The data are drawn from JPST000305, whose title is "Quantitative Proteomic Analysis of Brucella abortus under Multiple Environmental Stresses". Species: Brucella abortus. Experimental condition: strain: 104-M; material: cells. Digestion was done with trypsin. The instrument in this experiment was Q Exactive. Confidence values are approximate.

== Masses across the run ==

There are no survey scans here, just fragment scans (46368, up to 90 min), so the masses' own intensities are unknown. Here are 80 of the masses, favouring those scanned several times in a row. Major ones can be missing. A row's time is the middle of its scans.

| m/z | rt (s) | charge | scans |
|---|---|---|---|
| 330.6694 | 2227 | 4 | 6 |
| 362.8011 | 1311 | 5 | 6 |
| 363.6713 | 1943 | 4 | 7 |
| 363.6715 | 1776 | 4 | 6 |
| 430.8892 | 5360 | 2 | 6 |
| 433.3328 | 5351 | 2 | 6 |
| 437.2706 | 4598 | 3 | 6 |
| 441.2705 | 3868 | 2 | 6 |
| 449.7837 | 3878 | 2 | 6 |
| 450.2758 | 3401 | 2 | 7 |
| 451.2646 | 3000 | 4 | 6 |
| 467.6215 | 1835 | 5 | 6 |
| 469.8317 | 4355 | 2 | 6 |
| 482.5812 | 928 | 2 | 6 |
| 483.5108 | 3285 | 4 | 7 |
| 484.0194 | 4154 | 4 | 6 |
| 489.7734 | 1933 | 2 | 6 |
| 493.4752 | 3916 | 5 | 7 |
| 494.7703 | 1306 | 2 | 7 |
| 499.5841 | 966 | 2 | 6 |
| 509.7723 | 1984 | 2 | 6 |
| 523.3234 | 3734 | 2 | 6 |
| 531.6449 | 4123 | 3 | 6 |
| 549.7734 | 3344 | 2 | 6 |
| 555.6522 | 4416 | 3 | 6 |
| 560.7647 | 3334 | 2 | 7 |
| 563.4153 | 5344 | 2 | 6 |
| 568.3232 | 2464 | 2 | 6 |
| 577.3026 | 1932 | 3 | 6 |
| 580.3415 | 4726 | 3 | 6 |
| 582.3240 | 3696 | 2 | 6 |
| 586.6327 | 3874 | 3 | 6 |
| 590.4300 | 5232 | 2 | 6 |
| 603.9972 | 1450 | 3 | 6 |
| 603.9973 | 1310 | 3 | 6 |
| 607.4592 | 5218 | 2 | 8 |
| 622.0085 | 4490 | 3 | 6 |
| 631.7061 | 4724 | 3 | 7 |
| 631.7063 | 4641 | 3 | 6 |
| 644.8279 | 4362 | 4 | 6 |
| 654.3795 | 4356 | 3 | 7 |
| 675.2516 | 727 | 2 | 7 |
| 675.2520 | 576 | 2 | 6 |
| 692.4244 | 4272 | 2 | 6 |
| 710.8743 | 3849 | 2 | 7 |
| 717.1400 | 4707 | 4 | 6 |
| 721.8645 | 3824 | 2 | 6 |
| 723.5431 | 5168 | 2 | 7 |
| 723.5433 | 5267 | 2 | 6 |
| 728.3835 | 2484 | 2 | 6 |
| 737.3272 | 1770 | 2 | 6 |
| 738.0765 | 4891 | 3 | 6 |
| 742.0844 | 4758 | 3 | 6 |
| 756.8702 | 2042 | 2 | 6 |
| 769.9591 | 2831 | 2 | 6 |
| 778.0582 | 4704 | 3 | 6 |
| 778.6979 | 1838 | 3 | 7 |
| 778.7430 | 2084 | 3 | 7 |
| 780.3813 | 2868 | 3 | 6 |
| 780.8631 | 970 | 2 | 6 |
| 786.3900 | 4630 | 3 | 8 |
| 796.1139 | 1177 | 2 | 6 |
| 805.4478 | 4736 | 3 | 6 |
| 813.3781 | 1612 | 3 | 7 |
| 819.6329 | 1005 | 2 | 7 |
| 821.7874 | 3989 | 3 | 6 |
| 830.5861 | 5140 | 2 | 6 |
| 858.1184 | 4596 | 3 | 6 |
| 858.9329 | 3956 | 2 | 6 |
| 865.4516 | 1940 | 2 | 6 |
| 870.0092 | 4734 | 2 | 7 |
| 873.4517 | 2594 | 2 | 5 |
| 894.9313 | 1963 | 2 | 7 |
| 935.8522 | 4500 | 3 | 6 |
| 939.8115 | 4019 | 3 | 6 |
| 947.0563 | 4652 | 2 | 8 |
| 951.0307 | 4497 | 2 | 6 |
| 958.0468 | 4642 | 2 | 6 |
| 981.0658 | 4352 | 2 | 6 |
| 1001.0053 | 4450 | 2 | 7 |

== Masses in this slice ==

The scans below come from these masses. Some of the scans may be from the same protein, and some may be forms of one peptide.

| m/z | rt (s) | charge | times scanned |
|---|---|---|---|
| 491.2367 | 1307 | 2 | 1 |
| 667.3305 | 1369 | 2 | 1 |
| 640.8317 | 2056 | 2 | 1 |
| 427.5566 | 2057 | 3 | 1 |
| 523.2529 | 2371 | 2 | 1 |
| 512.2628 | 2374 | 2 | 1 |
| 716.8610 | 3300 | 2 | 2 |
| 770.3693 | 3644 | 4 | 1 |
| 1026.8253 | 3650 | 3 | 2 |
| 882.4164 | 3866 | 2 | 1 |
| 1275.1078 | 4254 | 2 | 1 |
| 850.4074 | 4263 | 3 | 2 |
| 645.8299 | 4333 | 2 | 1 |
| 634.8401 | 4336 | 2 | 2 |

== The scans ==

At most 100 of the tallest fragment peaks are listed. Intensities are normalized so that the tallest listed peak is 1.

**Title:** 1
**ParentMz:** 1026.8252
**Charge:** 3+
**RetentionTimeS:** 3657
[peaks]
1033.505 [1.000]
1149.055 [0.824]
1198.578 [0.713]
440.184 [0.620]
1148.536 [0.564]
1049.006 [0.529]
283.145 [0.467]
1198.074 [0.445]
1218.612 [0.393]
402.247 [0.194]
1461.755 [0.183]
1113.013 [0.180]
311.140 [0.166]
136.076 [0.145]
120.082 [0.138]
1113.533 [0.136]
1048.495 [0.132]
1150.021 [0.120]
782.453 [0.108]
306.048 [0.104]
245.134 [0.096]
Interpretation: FYEMLVAEGGEYLDKDGKPAFNSDAGVR (90%)
Identified fragments: imm F (120.082); imm Y (136.076); a2 (283.145); b2 (311.140); y4 (402.247); b3 (440.184); y10 (1033.505); y20++ (1048.495); y21++ (1113.013); y22++ (1148.536); y23++ (1198.074); y23++ M+1 (1198.578); y12 (1218.612); y14 (1461.755)

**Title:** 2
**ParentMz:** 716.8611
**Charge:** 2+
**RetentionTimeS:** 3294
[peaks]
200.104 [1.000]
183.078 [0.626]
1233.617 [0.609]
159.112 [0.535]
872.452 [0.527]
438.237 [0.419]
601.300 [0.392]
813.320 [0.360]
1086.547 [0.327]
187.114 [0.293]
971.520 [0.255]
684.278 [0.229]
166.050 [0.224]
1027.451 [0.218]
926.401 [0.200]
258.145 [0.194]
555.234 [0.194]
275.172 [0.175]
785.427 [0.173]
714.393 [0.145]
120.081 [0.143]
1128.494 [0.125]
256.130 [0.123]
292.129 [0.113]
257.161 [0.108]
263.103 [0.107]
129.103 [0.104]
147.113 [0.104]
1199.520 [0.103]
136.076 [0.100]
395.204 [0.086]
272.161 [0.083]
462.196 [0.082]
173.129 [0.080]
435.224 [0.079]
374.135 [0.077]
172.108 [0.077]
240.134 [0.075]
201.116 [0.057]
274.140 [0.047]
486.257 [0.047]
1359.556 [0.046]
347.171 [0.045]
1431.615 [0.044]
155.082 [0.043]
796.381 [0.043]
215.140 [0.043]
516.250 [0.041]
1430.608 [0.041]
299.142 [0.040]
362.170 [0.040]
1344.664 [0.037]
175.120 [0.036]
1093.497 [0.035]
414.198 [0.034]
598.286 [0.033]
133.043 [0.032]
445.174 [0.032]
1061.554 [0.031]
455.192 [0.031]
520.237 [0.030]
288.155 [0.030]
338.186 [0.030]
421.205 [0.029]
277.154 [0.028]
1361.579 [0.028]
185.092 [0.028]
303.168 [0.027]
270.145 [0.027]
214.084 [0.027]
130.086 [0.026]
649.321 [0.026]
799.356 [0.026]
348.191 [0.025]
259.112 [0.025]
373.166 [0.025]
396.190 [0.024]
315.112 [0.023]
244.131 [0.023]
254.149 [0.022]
Interpretation: AQFDVSALYYQK (99%)
Identified fragments: imm F (120.081); y1-H2O (129.103); y1-NH3 (130.086); imm Y (136.076); y1 (147.113); a2 (172.108); b2-NH3 (183.078); b2 (200.104); int(SAL-H2O) (254.149); y2-H2O (257.161); y2-NH3 (258.145); int(FD) (263.103); int(SAL) (272.161); y2 (275.172); int(LY) (277.154); int(YQ) (292.129); b3 (347.171); int(ALY) (348.191); int(FDV) (362.170); y3-NH3 (421.205); int(SALY) (435.224); y3 (438.237); b4-NH3 (445.174); int(YYQ) (455.192); b4 (462.196); y4 (601.300); y6 (785.427); y7 (872.452); y8 (971.520); y9 (1086.547); y10 (1233.617); y11-NH3 (1344.664)

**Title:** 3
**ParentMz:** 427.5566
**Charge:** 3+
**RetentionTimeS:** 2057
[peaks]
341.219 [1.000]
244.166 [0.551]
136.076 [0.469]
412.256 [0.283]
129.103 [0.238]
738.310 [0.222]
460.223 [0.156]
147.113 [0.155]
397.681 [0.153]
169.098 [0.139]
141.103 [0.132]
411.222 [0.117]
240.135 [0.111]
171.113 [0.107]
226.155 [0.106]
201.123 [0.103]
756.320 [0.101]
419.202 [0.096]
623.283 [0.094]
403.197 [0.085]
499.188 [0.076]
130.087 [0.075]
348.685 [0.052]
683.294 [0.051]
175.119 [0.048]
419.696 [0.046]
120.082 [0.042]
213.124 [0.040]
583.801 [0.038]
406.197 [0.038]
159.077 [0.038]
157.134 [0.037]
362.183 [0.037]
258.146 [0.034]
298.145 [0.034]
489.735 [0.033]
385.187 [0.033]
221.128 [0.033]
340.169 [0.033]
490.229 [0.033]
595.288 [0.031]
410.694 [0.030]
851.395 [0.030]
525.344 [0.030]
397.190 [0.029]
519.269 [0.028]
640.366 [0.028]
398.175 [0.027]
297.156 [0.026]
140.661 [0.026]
Interpretation: EKYGYDLAPPK (99%)
Identified fragments: y1-H2O (129.103); y1-NH3 (130.087); imm Y (136.076); int(AP-CO) (141.103); y1 (147.113); int(AP) (169.098); y3++ (171.113); y2-H2O (226.155); b2-H2O (240.135); y2 (244.166); b2 (258.146); y3 (341.219); b3-H2O (403.197); y4 (412.256); b4-H2O (460.223); y5 (525.344); b5-H2O (623.283); y6 (640.366); b6-H2O (738.310); b6 (756.320); b7-H2O (851.395)

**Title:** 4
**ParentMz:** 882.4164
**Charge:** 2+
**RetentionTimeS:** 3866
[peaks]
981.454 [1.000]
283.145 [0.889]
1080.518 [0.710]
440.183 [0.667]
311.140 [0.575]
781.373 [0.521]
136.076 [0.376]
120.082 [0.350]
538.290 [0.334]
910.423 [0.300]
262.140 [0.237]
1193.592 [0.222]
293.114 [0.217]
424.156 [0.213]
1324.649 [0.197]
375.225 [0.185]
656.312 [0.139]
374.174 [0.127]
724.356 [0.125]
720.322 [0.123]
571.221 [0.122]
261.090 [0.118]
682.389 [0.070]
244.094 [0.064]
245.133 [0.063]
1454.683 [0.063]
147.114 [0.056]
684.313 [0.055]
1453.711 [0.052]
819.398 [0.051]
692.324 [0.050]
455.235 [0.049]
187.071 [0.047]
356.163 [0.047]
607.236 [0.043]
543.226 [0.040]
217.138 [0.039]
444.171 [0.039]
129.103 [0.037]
Compared with scan 1, this peptide measures about 1314.64 Da lighter. The peaks in common include scan 1's b2 and b3. Shifted by that mass: that scan's y14 to 147.114 (y1 here).
Interpretation: FYEMLVAEGGEYLDK (99%)
Identified fragments: imm F (120.082); y1-H2O (129.103); imm Y (136.076); y1 (147.114); int(EG) (187.071); int(ML-CO) (217.138); int(EGG) (244.094); int(ML) (245.133); int(EM) (261.090); y2 (262.140); a2 (283.145); int(YE) (293.114); b2 (311.140); int(EML-H2O) (356.163); int(EML) (374.174); y3 (375.225); int(YEM) (424.156); b3 (440.183); y4 (538.290); a4 (543.226); b4 (571.221); a5 (656.312); b5 (684.313); y6 (724.356); y7 (781.373); y8 (910.423); y9 (981.454); y10 (1080.518); y11 (1193.592); y12 (1324.649); y13 (1453.711)

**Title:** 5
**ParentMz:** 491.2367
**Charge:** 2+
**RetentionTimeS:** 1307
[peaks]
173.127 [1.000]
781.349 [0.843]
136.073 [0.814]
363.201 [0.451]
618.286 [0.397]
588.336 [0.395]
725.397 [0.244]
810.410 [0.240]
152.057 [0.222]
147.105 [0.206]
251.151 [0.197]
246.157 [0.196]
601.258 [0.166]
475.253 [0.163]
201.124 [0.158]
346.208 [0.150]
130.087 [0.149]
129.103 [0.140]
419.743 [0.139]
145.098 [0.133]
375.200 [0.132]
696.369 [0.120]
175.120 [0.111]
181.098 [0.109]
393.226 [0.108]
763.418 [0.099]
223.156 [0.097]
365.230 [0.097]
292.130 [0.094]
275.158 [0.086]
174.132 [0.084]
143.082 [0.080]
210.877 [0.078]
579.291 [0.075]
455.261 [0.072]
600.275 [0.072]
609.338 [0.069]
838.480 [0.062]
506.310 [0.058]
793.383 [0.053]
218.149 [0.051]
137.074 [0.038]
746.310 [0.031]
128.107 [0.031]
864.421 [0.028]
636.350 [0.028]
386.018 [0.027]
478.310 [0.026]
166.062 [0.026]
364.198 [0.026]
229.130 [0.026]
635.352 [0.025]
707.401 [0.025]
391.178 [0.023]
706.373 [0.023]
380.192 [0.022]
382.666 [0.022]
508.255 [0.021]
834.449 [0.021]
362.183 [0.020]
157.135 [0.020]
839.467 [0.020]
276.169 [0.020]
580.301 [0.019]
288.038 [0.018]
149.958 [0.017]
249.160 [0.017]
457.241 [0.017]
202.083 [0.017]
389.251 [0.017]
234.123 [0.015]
Interpretation: SLYQDEAR (98%)
Identified fragments: a2 (173.127); a2 M+1 (174.132); y1 (175.120); b2 (201.124); y2-NH3 (229.130); y2 (246.157); y3 (375.200); y6-NH3++ (382.666); y6++ (391.178); y5-H2O (600.275); y5-NH3 (601.258); y5 (618.286); y6 (781.349)
Probable co-eluting peptide: AALHLEAGAK (2+), giving b2 (143.082); y2 (218.149); y4 (346.208); b4 (393.226); y5 (475.253); b5 (506.310); y6 (588.336); b6 (635.352); y7 (725.397); b8 (763.418); b9 (834.449); y8 (838.480)

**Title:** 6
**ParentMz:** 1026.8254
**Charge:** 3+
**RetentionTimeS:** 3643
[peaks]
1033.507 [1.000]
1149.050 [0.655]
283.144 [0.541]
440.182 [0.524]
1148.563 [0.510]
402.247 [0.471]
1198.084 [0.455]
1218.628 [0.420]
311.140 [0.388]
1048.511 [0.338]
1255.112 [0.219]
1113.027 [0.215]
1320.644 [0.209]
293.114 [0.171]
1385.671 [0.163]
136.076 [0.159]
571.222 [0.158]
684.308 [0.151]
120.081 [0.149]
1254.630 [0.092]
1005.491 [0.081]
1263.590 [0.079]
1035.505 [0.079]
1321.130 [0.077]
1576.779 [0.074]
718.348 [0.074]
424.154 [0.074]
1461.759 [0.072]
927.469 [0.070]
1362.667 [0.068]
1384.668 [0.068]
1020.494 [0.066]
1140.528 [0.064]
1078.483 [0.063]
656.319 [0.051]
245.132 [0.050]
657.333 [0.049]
Same precursor as scan 1 and at about the same time. Shared peaks include scan 1's b3, y4, y10, y12, y14, y20++, y21++ and y23++.
Interpretation: FYEMLVAEGGEYLDKDGKPAFNSDAGVR (90%)
Identified fragments: imm F (120.081); imm Y (136.076); int(ML) (245.132); a2 (283.144); int(YE) (293.114); b2 (311.140); y4 (402.247); int(YEM) (424.154); b3 (440.182); b4 (571.222); b5 (684.308); y7 (718.348); y10 (1033.507); y20++ (1048.511); y21++ (1113.027); y22++ (1148.563); y23++ (1198.084); y12 (1218.628); y24++ (1254.630); y26++ (1384.668); y14 (1461.759); y15 (1576.779)

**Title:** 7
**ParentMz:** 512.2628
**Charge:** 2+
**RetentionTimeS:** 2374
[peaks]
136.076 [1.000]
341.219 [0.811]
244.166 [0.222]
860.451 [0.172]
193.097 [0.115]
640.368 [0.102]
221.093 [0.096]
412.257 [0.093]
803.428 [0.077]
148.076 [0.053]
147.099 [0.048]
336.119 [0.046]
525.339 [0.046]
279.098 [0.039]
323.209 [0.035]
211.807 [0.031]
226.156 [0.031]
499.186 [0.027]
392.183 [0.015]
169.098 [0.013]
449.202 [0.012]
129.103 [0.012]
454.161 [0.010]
Against scan 3, the neutral mass is about 257.14 Da lighter. Recurring here: that scan's y2, y3, y4, y5 and y6. Moved by the same mass: that scan's b6 to 499.186 (b4 here).
Interpretation: YGYDLAPPK (99%)
Identified fragments: y1-H2O (129.103); imm Y (136.076); int(AP) (169.098); a2 (193.097); b2 (221.093); y2-H2O (226.156); y2 (244.166); int(YD) (279.098); y3-H2O (323.209); int(GYD) (336.119); y3 (341.219); int(YDL) (392.183); y4 (412.257); int(GYDL) (449.202); b4 (499.186); y5 (525.339); y6 (640.368); y7 (803.428); y8 (860.451)

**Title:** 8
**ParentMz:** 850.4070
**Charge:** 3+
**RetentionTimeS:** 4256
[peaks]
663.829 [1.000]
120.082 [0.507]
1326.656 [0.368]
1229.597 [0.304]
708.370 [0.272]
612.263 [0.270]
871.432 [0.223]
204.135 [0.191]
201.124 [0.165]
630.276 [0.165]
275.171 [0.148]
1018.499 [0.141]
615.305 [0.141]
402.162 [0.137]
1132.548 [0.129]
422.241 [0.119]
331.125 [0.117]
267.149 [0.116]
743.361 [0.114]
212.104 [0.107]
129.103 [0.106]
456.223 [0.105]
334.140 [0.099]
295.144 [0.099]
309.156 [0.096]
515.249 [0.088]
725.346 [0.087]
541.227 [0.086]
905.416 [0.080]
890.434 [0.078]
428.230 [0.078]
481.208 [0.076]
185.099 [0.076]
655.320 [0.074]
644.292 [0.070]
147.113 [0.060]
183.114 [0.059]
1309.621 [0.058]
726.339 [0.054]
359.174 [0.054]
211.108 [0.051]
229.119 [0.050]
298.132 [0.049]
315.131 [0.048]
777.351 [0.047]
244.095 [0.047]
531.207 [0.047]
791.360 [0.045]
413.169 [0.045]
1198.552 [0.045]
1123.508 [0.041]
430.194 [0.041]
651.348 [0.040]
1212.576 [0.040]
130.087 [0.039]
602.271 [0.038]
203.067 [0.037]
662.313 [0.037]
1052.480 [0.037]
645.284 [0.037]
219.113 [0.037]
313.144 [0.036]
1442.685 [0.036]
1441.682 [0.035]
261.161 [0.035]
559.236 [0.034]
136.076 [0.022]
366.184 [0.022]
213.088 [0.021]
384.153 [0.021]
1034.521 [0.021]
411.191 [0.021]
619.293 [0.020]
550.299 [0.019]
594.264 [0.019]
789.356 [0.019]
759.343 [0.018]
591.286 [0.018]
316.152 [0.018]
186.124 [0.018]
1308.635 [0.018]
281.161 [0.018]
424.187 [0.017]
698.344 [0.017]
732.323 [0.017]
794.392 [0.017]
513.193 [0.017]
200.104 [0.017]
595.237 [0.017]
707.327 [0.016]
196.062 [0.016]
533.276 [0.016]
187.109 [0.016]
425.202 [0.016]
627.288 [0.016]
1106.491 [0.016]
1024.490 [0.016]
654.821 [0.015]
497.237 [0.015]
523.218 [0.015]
Interpretation: EVSDQAIFFADPPNFYGTQFAGK (99%)
Identified fragments: imm F (120.082); y1-H2O (129.103); y1-NH3 (130.087); imm Y (136.076); y1 (147.113); y2-H2O (186.124); y2-NH3 (187.109); int(QA) (200.104); a2 (201.124); int(SD) (203.067); y2 (204.135); b2-H2O (211.108); int(PN) (212.104); int(DP) (213.088); int(FA) (219.113); b2 (229.119); int(DQ) (244.095); int(IF) (261.161); int(FF-CO) (267.149); y3 (275.171); int(FF) (295.144); int(PPN) (309.156); int(DQA) (315.131); b3 (316.152); int(SDQ) (331.125); int(FAD) (334.140); int(PNF) (359.174); int(FFA) (366.184); int(SDQA) (402.162); b4-H2O (413.169); y4 (422.241); int(DPPN) (424.187); int(VSDQ) (430.194); int(PPNF) (456.223); int(FFAD) (481.208); y5-NH3 (533.276); b5-H2O (541.227); y5 (550.299); b5 (559.236); b6-H2O (612.263); y11++ (615.305); int(PPNFY) (619.293); b6 (630.276); y6 (651.348); y12-H2O++ (654.821); y12-NH3++ (655.320); y12++ (663.829); y7 (708.370); b7-H2O (725.346); b7-NH3 (726.339); b7 (743.361); y8 (871.432); b8 (890.434); y9 (1018.499); y10 (1132.548); y11-NH3 (1212.576); y11 (1229.597); y12-H2O (1308.635); y12-NH3 (1309.621); y12 (1326.656); y13 (1441.682); y13 M+1 (1442.685)

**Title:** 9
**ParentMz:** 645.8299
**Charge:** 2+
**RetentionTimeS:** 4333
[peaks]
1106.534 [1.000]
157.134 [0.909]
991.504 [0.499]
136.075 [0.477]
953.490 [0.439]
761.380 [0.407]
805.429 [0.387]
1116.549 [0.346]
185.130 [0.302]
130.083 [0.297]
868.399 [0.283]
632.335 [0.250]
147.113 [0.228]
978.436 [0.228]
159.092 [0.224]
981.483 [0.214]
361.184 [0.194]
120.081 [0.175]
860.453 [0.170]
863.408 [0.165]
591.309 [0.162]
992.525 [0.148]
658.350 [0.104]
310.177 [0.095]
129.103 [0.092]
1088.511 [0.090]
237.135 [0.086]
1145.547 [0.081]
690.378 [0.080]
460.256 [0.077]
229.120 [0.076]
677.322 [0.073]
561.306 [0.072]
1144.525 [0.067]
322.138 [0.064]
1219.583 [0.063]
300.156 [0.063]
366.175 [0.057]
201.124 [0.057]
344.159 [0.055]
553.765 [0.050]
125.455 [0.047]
Interpretation: no peptide assigned

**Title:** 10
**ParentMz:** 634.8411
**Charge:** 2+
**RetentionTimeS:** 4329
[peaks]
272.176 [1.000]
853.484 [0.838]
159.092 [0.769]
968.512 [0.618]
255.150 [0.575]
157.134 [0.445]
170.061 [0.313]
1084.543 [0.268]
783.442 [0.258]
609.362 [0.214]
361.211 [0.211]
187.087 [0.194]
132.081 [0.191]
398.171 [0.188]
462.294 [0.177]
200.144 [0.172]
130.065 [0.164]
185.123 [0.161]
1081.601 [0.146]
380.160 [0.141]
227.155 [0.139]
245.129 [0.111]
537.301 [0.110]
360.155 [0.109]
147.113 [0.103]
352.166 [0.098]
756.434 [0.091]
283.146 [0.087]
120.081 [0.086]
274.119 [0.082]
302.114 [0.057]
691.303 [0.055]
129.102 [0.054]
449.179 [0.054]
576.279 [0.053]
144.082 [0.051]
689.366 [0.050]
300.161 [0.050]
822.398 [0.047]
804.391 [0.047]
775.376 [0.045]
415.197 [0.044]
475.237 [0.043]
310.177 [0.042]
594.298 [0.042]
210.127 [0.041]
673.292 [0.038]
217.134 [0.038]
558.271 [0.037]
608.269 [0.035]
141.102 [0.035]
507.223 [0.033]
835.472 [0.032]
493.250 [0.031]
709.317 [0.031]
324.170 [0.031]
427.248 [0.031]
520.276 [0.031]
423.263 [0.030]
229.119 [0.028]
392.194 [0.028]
Interpretation: ALDWFVNLYK (90%)
Identified fragments: imm F (120.081); y1-H2O (129.102); y1 (147.113); a2 (157.134); imm W (159.092); y2 (310.177); y3 (423.263); int(DWF) (449.179); y4-NH3 (520.276); y4 (537.301); y6 (783.442); y8 (1084.543)
Probable co-eluting peptide: WIDPFFTTLK (2+), giving b3 (415.197); y4 (462.294); y5 (609.362); y6 (756.434); y7 (853.484); y8 (968.512); y9 (1081.601)

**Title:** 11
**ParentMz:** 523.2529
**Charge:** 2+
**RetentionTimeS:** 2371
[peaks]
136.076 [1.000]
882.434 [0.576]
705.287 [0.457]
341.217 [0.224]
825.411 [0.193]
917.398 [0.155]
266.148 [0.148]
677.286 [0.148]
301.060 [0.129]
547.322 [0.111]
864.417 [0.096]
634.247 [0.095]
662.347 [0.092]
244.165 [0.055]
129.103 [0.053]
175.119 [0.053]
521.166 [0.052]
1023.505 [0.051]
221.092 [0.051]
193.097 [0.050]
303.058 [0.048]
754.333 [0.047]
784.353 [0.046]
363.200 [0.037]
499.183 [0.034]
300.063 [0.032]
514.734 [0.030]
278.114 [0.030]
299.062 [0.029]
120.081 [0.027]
Against scan 7, this peptide measures about 21.98 Da heavier. The peaks in common include scan 7's b2, y2 and y3. Moved by the same mass: scan 7's b4 to 521.166, y6 to 662.347, y7 to 825.411, y8 to 882.434.
Interpretation: YGYDLAPPK with a sodium ion in place of a proton (+21.982 Da); the site is not settled (90%)
Identified fragments: y1-H2O (129.103); imm Y (136.076); a2 (193.097); b2 (221.092); y2 (244.165); int(APP) (266.148); y3 (341.217); parent-NH3++ (514.734); b4 (521.166); b5 (634.247); y6 (662.347); a6 (677.286); b6 (705.287); y7 (825.411); y8-H2O (864.417); y8 (882.434)

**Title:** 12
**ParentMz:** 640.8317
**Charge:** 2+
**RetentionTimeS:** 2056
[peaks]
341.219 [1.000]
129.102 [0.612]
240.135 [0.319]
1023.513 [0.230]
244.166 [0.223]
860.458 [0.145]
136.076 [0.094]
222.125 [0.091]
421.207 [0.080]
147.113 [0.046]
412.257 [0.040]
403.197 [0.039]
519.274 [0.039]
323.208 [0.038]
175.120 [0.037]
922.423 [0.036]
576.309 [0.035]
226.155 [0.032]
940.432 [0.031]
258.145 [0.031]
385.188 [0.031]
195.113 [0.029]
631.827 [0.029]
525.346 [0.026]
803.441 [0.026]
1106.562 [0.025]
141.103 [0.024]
Same neutral mass as scan 3, at another charge and at about the same time. The peaks in common include scan 3's b2, y1, y2, y3, y4 and y5.
Interpretation: EKYGYDLAPPK (99%)
Identified fragments: y1-H2O (129.102); imm Y (136.076); y1 (147.113); int(PP) (195.113); y2-H2O (226.155); b2-H2O (240.135); y2 (244.166); b2 (258.145); y3-H2O (323.208); y3 (341.219); b3-H2O (403.197); y4 (412.257); b3 (421.207); y5 (525.346); y10++ (576.309); parent-H2O++ (631.827); y7 (803.441); y8 (860.458); b8-H2O (922.423); b8 (940.432); y9 (1023.513)

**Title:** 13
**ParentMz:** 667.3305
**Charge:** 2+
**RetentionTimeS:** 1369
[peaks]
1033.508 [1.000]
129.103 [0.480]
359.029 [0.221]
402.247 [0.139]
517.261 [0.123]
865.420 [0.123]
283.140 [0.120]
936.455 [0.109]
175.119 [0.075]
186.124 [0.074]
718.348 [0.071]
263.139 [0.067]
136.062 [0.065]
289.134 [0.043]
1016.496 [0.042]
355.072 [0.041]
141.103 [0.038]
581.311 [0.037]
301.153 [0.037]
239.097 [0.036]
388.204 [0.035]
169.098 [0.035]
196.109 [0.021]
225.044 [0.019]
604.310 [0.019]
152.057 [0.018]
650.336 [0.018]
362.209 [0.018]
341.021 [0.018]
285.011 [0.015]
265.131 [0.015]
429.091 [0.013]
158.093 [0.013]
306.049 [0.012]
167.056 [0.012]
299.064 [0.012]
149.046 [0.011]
Against scan 6, this peptide measures about 1744.81 Da lighter. Recurring here: that scan's y4, y7 and y10.
Interpretation: DGKPAFNSDAGVR (99%)
Identified fragments: int(PA-CO) (141.103); y1-NH3 (158.093); int(PA) (169.098); y1 (175.119); int(GK) (186.124); b3-H2O (283.140); b3 (301.153); y4 (402.247); y10++ (517.261); y11++ (581.311); y6 (604.310); y7 (718.348); y8 (865.420); y9 (936.455); y10-NH3 (1016.496); y10 (1033.508)

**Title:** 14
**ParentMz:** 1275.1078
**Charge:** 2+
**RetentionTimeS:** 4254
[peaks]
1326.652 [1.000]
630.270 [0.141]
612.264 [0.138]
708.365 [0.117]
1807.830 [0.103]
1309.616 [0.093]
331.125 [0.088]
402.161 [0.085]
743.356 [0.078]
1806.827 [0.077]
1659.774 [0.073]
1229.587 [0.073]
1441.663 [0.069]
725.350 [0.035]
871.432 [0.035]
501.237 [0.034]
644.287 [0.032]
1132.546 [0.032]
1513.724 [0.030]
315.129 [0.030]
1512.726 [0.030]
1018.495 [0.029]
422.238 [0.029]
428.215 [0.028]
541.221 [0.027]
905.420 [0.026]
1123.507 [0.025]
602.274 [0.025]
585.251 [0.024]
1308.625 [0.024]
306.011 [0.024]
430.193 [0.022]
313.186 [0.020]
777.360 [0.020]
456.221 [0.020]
Same neutral mass as scan 8, in a different charge state and at about the same time. Shared peaks include scan 8's y4, y7, y8, y9, y10, y11, y12 and y13.
Interpretation: EVSDQAIFFADPPNFYGTQFAGK (99%)
Identified fragments: int(QAI) (313.186); int(DQA) (315.129); int(SDQ) (331.125); int(SDQA) (402.161); y4 (422.238); int(DQAI) (428.215); int(VSDQ) (430.193); int(PPNF) (456.221); b5-H2O (541.221); a6 (602.274); b6-H2O (612.264); b6 (630.270); y7 (708.365); b7-H2O (725.350); b7 (743.356); y8 (871.432); y9 (1018.495); y10 (1132.546); y11 (1229.587); y12-H2O (1308.625); y12-NH3 (1309.616); y12 (1326.652); y13 (1441.663); y14 (1512.726); y14 M+1 (1513.724); y15 (1659.774); y16 (1806.827); y16 M+1 (1807.830)

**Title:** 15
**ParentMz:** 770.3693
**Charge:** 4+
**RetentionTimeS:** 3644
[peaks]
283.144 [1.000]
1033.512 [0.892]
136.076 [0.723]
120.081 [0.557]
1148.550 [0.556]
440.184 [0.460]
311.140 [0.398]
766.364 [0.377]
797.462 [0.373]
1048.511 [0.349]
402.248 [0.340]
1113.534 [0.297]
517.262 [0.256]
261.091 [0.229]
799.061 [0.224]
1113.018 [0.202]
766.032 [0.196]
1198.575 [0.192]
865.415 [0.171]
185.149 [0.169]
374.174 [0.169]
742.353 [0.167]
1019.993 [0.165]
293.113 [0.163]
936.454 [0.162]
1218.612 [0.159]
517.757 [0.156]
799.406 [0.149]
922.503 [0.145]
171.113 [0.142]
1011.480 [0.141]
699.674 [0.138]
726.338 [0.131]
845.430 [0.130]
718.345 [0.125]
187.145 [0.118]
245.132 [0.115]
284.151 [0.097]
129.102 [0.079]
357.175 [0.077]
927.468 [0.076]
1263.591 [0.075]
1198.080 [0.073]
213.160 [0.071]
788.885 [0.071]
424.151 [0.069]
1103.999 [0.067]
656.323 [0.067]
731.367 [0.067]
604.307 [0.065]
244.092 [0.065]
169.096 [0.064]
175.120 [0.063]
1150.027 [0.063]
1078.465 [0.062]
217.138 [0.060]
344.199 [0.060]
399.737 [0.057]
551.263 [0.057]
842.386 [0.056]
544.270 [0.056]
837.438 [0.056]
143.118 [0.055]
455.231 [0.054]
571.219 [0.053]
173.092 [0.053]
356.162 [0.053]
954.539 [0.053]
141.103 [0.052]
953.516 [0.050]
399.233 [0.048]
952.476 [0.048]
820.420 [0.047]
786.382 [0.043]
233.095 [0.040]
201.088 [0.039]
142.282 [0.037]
Same neutral mass as scan 1, at another charge and at about the same time. Recurring here: that scan's b3, y4, y10, y12, y20++, y21++, y22++ and y23++.
Interpretation: FYEMLVAEGGEYLDKDGKPAFNSDAGVR (99%)
Identified fragments: imm F (120.081); imm Y (136.076); int(PA-CO) (141.103); int(VA-CO) (143.118); int(PA) (169.096); int(VA) (171.113); int(AE-CO) (173.092); y1 (175.120); int(AE) (201.088); int(LV) (213.160); int(ML-CO) (217.138); int(EM-CO) (233.095); int(EGG) (244.092); int(ML) (245.132); int(EM) (261.091); a2 (283.144); int(YE) (293.113); b2 (311.140); int(MLV) (344.199); int(EML-H2O) (356.162); int(VAEG) (357.175); int(EML) (374.174); y4 (402.248); int(YEM) (424.151); b3 (440.184); y10++ (517.262); b4 (571.219); y6 (604.307); y7 (718.345); y14++ (731.367); y21+++ (742.353); y22+++ (766.032); y22+++ M+1 (766.364); y15++ (788.885); y23+++ (799.061); y16++ (845.430); y8 (865.415); y9 (936.454); y19-NH3++ (1011.480); y19++ (1019.993); y10 (1033.512); y20++ (1048.511); y21++ (1113.018); y22++ (1148.550); y23++ (1198.080); y23++ M+1 (1198.575); y12 (1218.612)

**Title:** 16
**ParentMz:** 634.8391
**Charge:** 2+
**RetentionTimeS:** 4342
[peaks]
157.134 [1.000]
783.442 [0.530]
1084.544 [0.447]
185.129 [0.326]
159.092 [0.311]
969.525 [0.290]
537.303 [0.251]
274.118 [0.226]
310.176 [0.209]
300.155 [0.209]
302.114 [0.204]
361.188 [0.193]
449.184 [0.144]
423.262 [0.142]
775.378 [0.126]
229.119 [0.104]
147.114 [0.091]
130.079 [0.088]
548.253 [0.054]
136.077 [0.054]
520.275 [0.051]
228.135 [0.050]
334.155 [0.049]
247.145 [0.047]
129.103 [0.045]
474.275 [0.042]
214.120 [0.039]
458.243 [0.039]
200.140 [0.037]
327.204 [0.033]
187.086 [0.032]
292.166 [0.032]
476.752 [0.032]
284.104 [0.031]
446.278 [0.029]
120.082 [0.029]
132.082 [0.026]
Same precursor as scan 10 and at about the same time. Recurring here: scan 10's y1, y2, y3, y4, y6 and y8.
Interpretation: ALDWFVNLYK (99%)
Identified fragments: imm F (120.082); y1-H2O (129.103); imm Y (136.077); y1 (147.114); a2 (157.134); imm W (159.092); b2 (185.129); int(NL-CO) (200.140); int(VN) (214.120); int(NL) (228.135); int(LD) (229.119); int(FV) (247.145); int(DW-CO) (274.118); y2-H2O (292.166); b3 (300.155); int(DW) (302.114); y2 (310.176); int(VNL) (327.204); int(WF) (334.155); int(FVN) (361.188); y3 (423.262); int(DWF) (449.184); int(FVNL) (474.275); y7-NH3++ (476.752); y4-NH3 (520.275); y4 (537.303); int(DWFV) (548.253); y6 (783.442); y7 (969.525); y8 (1084.544)

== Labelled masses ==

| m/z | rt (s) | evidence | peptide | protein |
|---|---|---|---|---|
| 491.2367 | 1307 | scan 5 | SLYQDEAR | Sugar ABC transporter, periplasmic sugar-binding protein (Q57FE7) |
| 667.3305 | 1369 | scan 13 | DGKPAFNSDAGVR | Sugar ABC transporter, periplasmic sugar-binding protein (Q57FE7) |
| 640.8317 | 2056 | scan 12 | EKYGYDLAPPK | Sugar ABC transporter, periplasmic sugar-binding protein (Q57FE7) |
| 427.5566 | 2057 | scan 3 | EKYGYDLAPPK | Sugar ABC transporter, periplasmic sugar-binding protein (Q57FE7) |
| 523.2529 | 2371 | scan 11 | YGYDLAPPK and a sodium ion in place of a proton (+21.982 Da), position not fixed by the fragments | Sugar ABC transporter, periplasmic sugar-binding protein (Q57FE7) |
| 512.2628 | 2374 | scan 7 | YGYDLAPPK | Sugar ABC transporter, periplasmic sugar-binding protein (Q57FE7) |
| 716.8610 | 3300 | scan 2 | AQFDVSALYYQK | Sugar ABC transporter, periplasmic sugar-binding protein (Q57FE7) |
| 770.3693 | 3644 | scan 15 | FYEMLVAEGGEYLDKDGKPAFNSDAGVR | Sugar ABC transporter, periplasmic sugar-binding protein (Q57FE7) |
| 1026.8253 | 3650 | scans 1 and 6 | FYEMLVAEGGEYLDKDGKPAFNSDAGVR | Sugar ABC transporter, periplasmic sugar-binding protein (Q57FE7) |
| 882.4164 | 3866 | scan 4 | FYEMLVAEGGEYLDK | Sugar ABC transporter, periplasmic sugar-binding protein (Q57FE7) |
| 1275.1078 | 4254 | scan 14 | EVSDQAIFFADPPNFYGTQFAGK | Sugar ABC transporter, periplasmic sugar-binding protein (Q57FE7) |
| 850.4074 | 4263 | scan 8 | EVSDQAIFFADPPNFYGTQFAGK | Sugar ABC transporter, periplasmic sugar-binding protein (Q57FE7) |
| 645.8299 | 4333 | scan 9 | no label | - |
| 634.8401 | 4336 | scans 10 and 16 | ALDWFVNLYK | Sugar ABC transporter, periplasmic sugar-binding protein (Q57FE7) |

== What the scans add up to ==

- Scans 1, 2, 3, 4, 5, 6, 7, 8, 10, 11, 12, 13, 14, 15 and 16: 9 peptides of Sugar ABC transporter, periplasmic sugar-binding protein (BruAb1_0230, Q57FE7). These scans cover residues 142-161, 167-177, 181-203 and 211-248 of its 439 residues.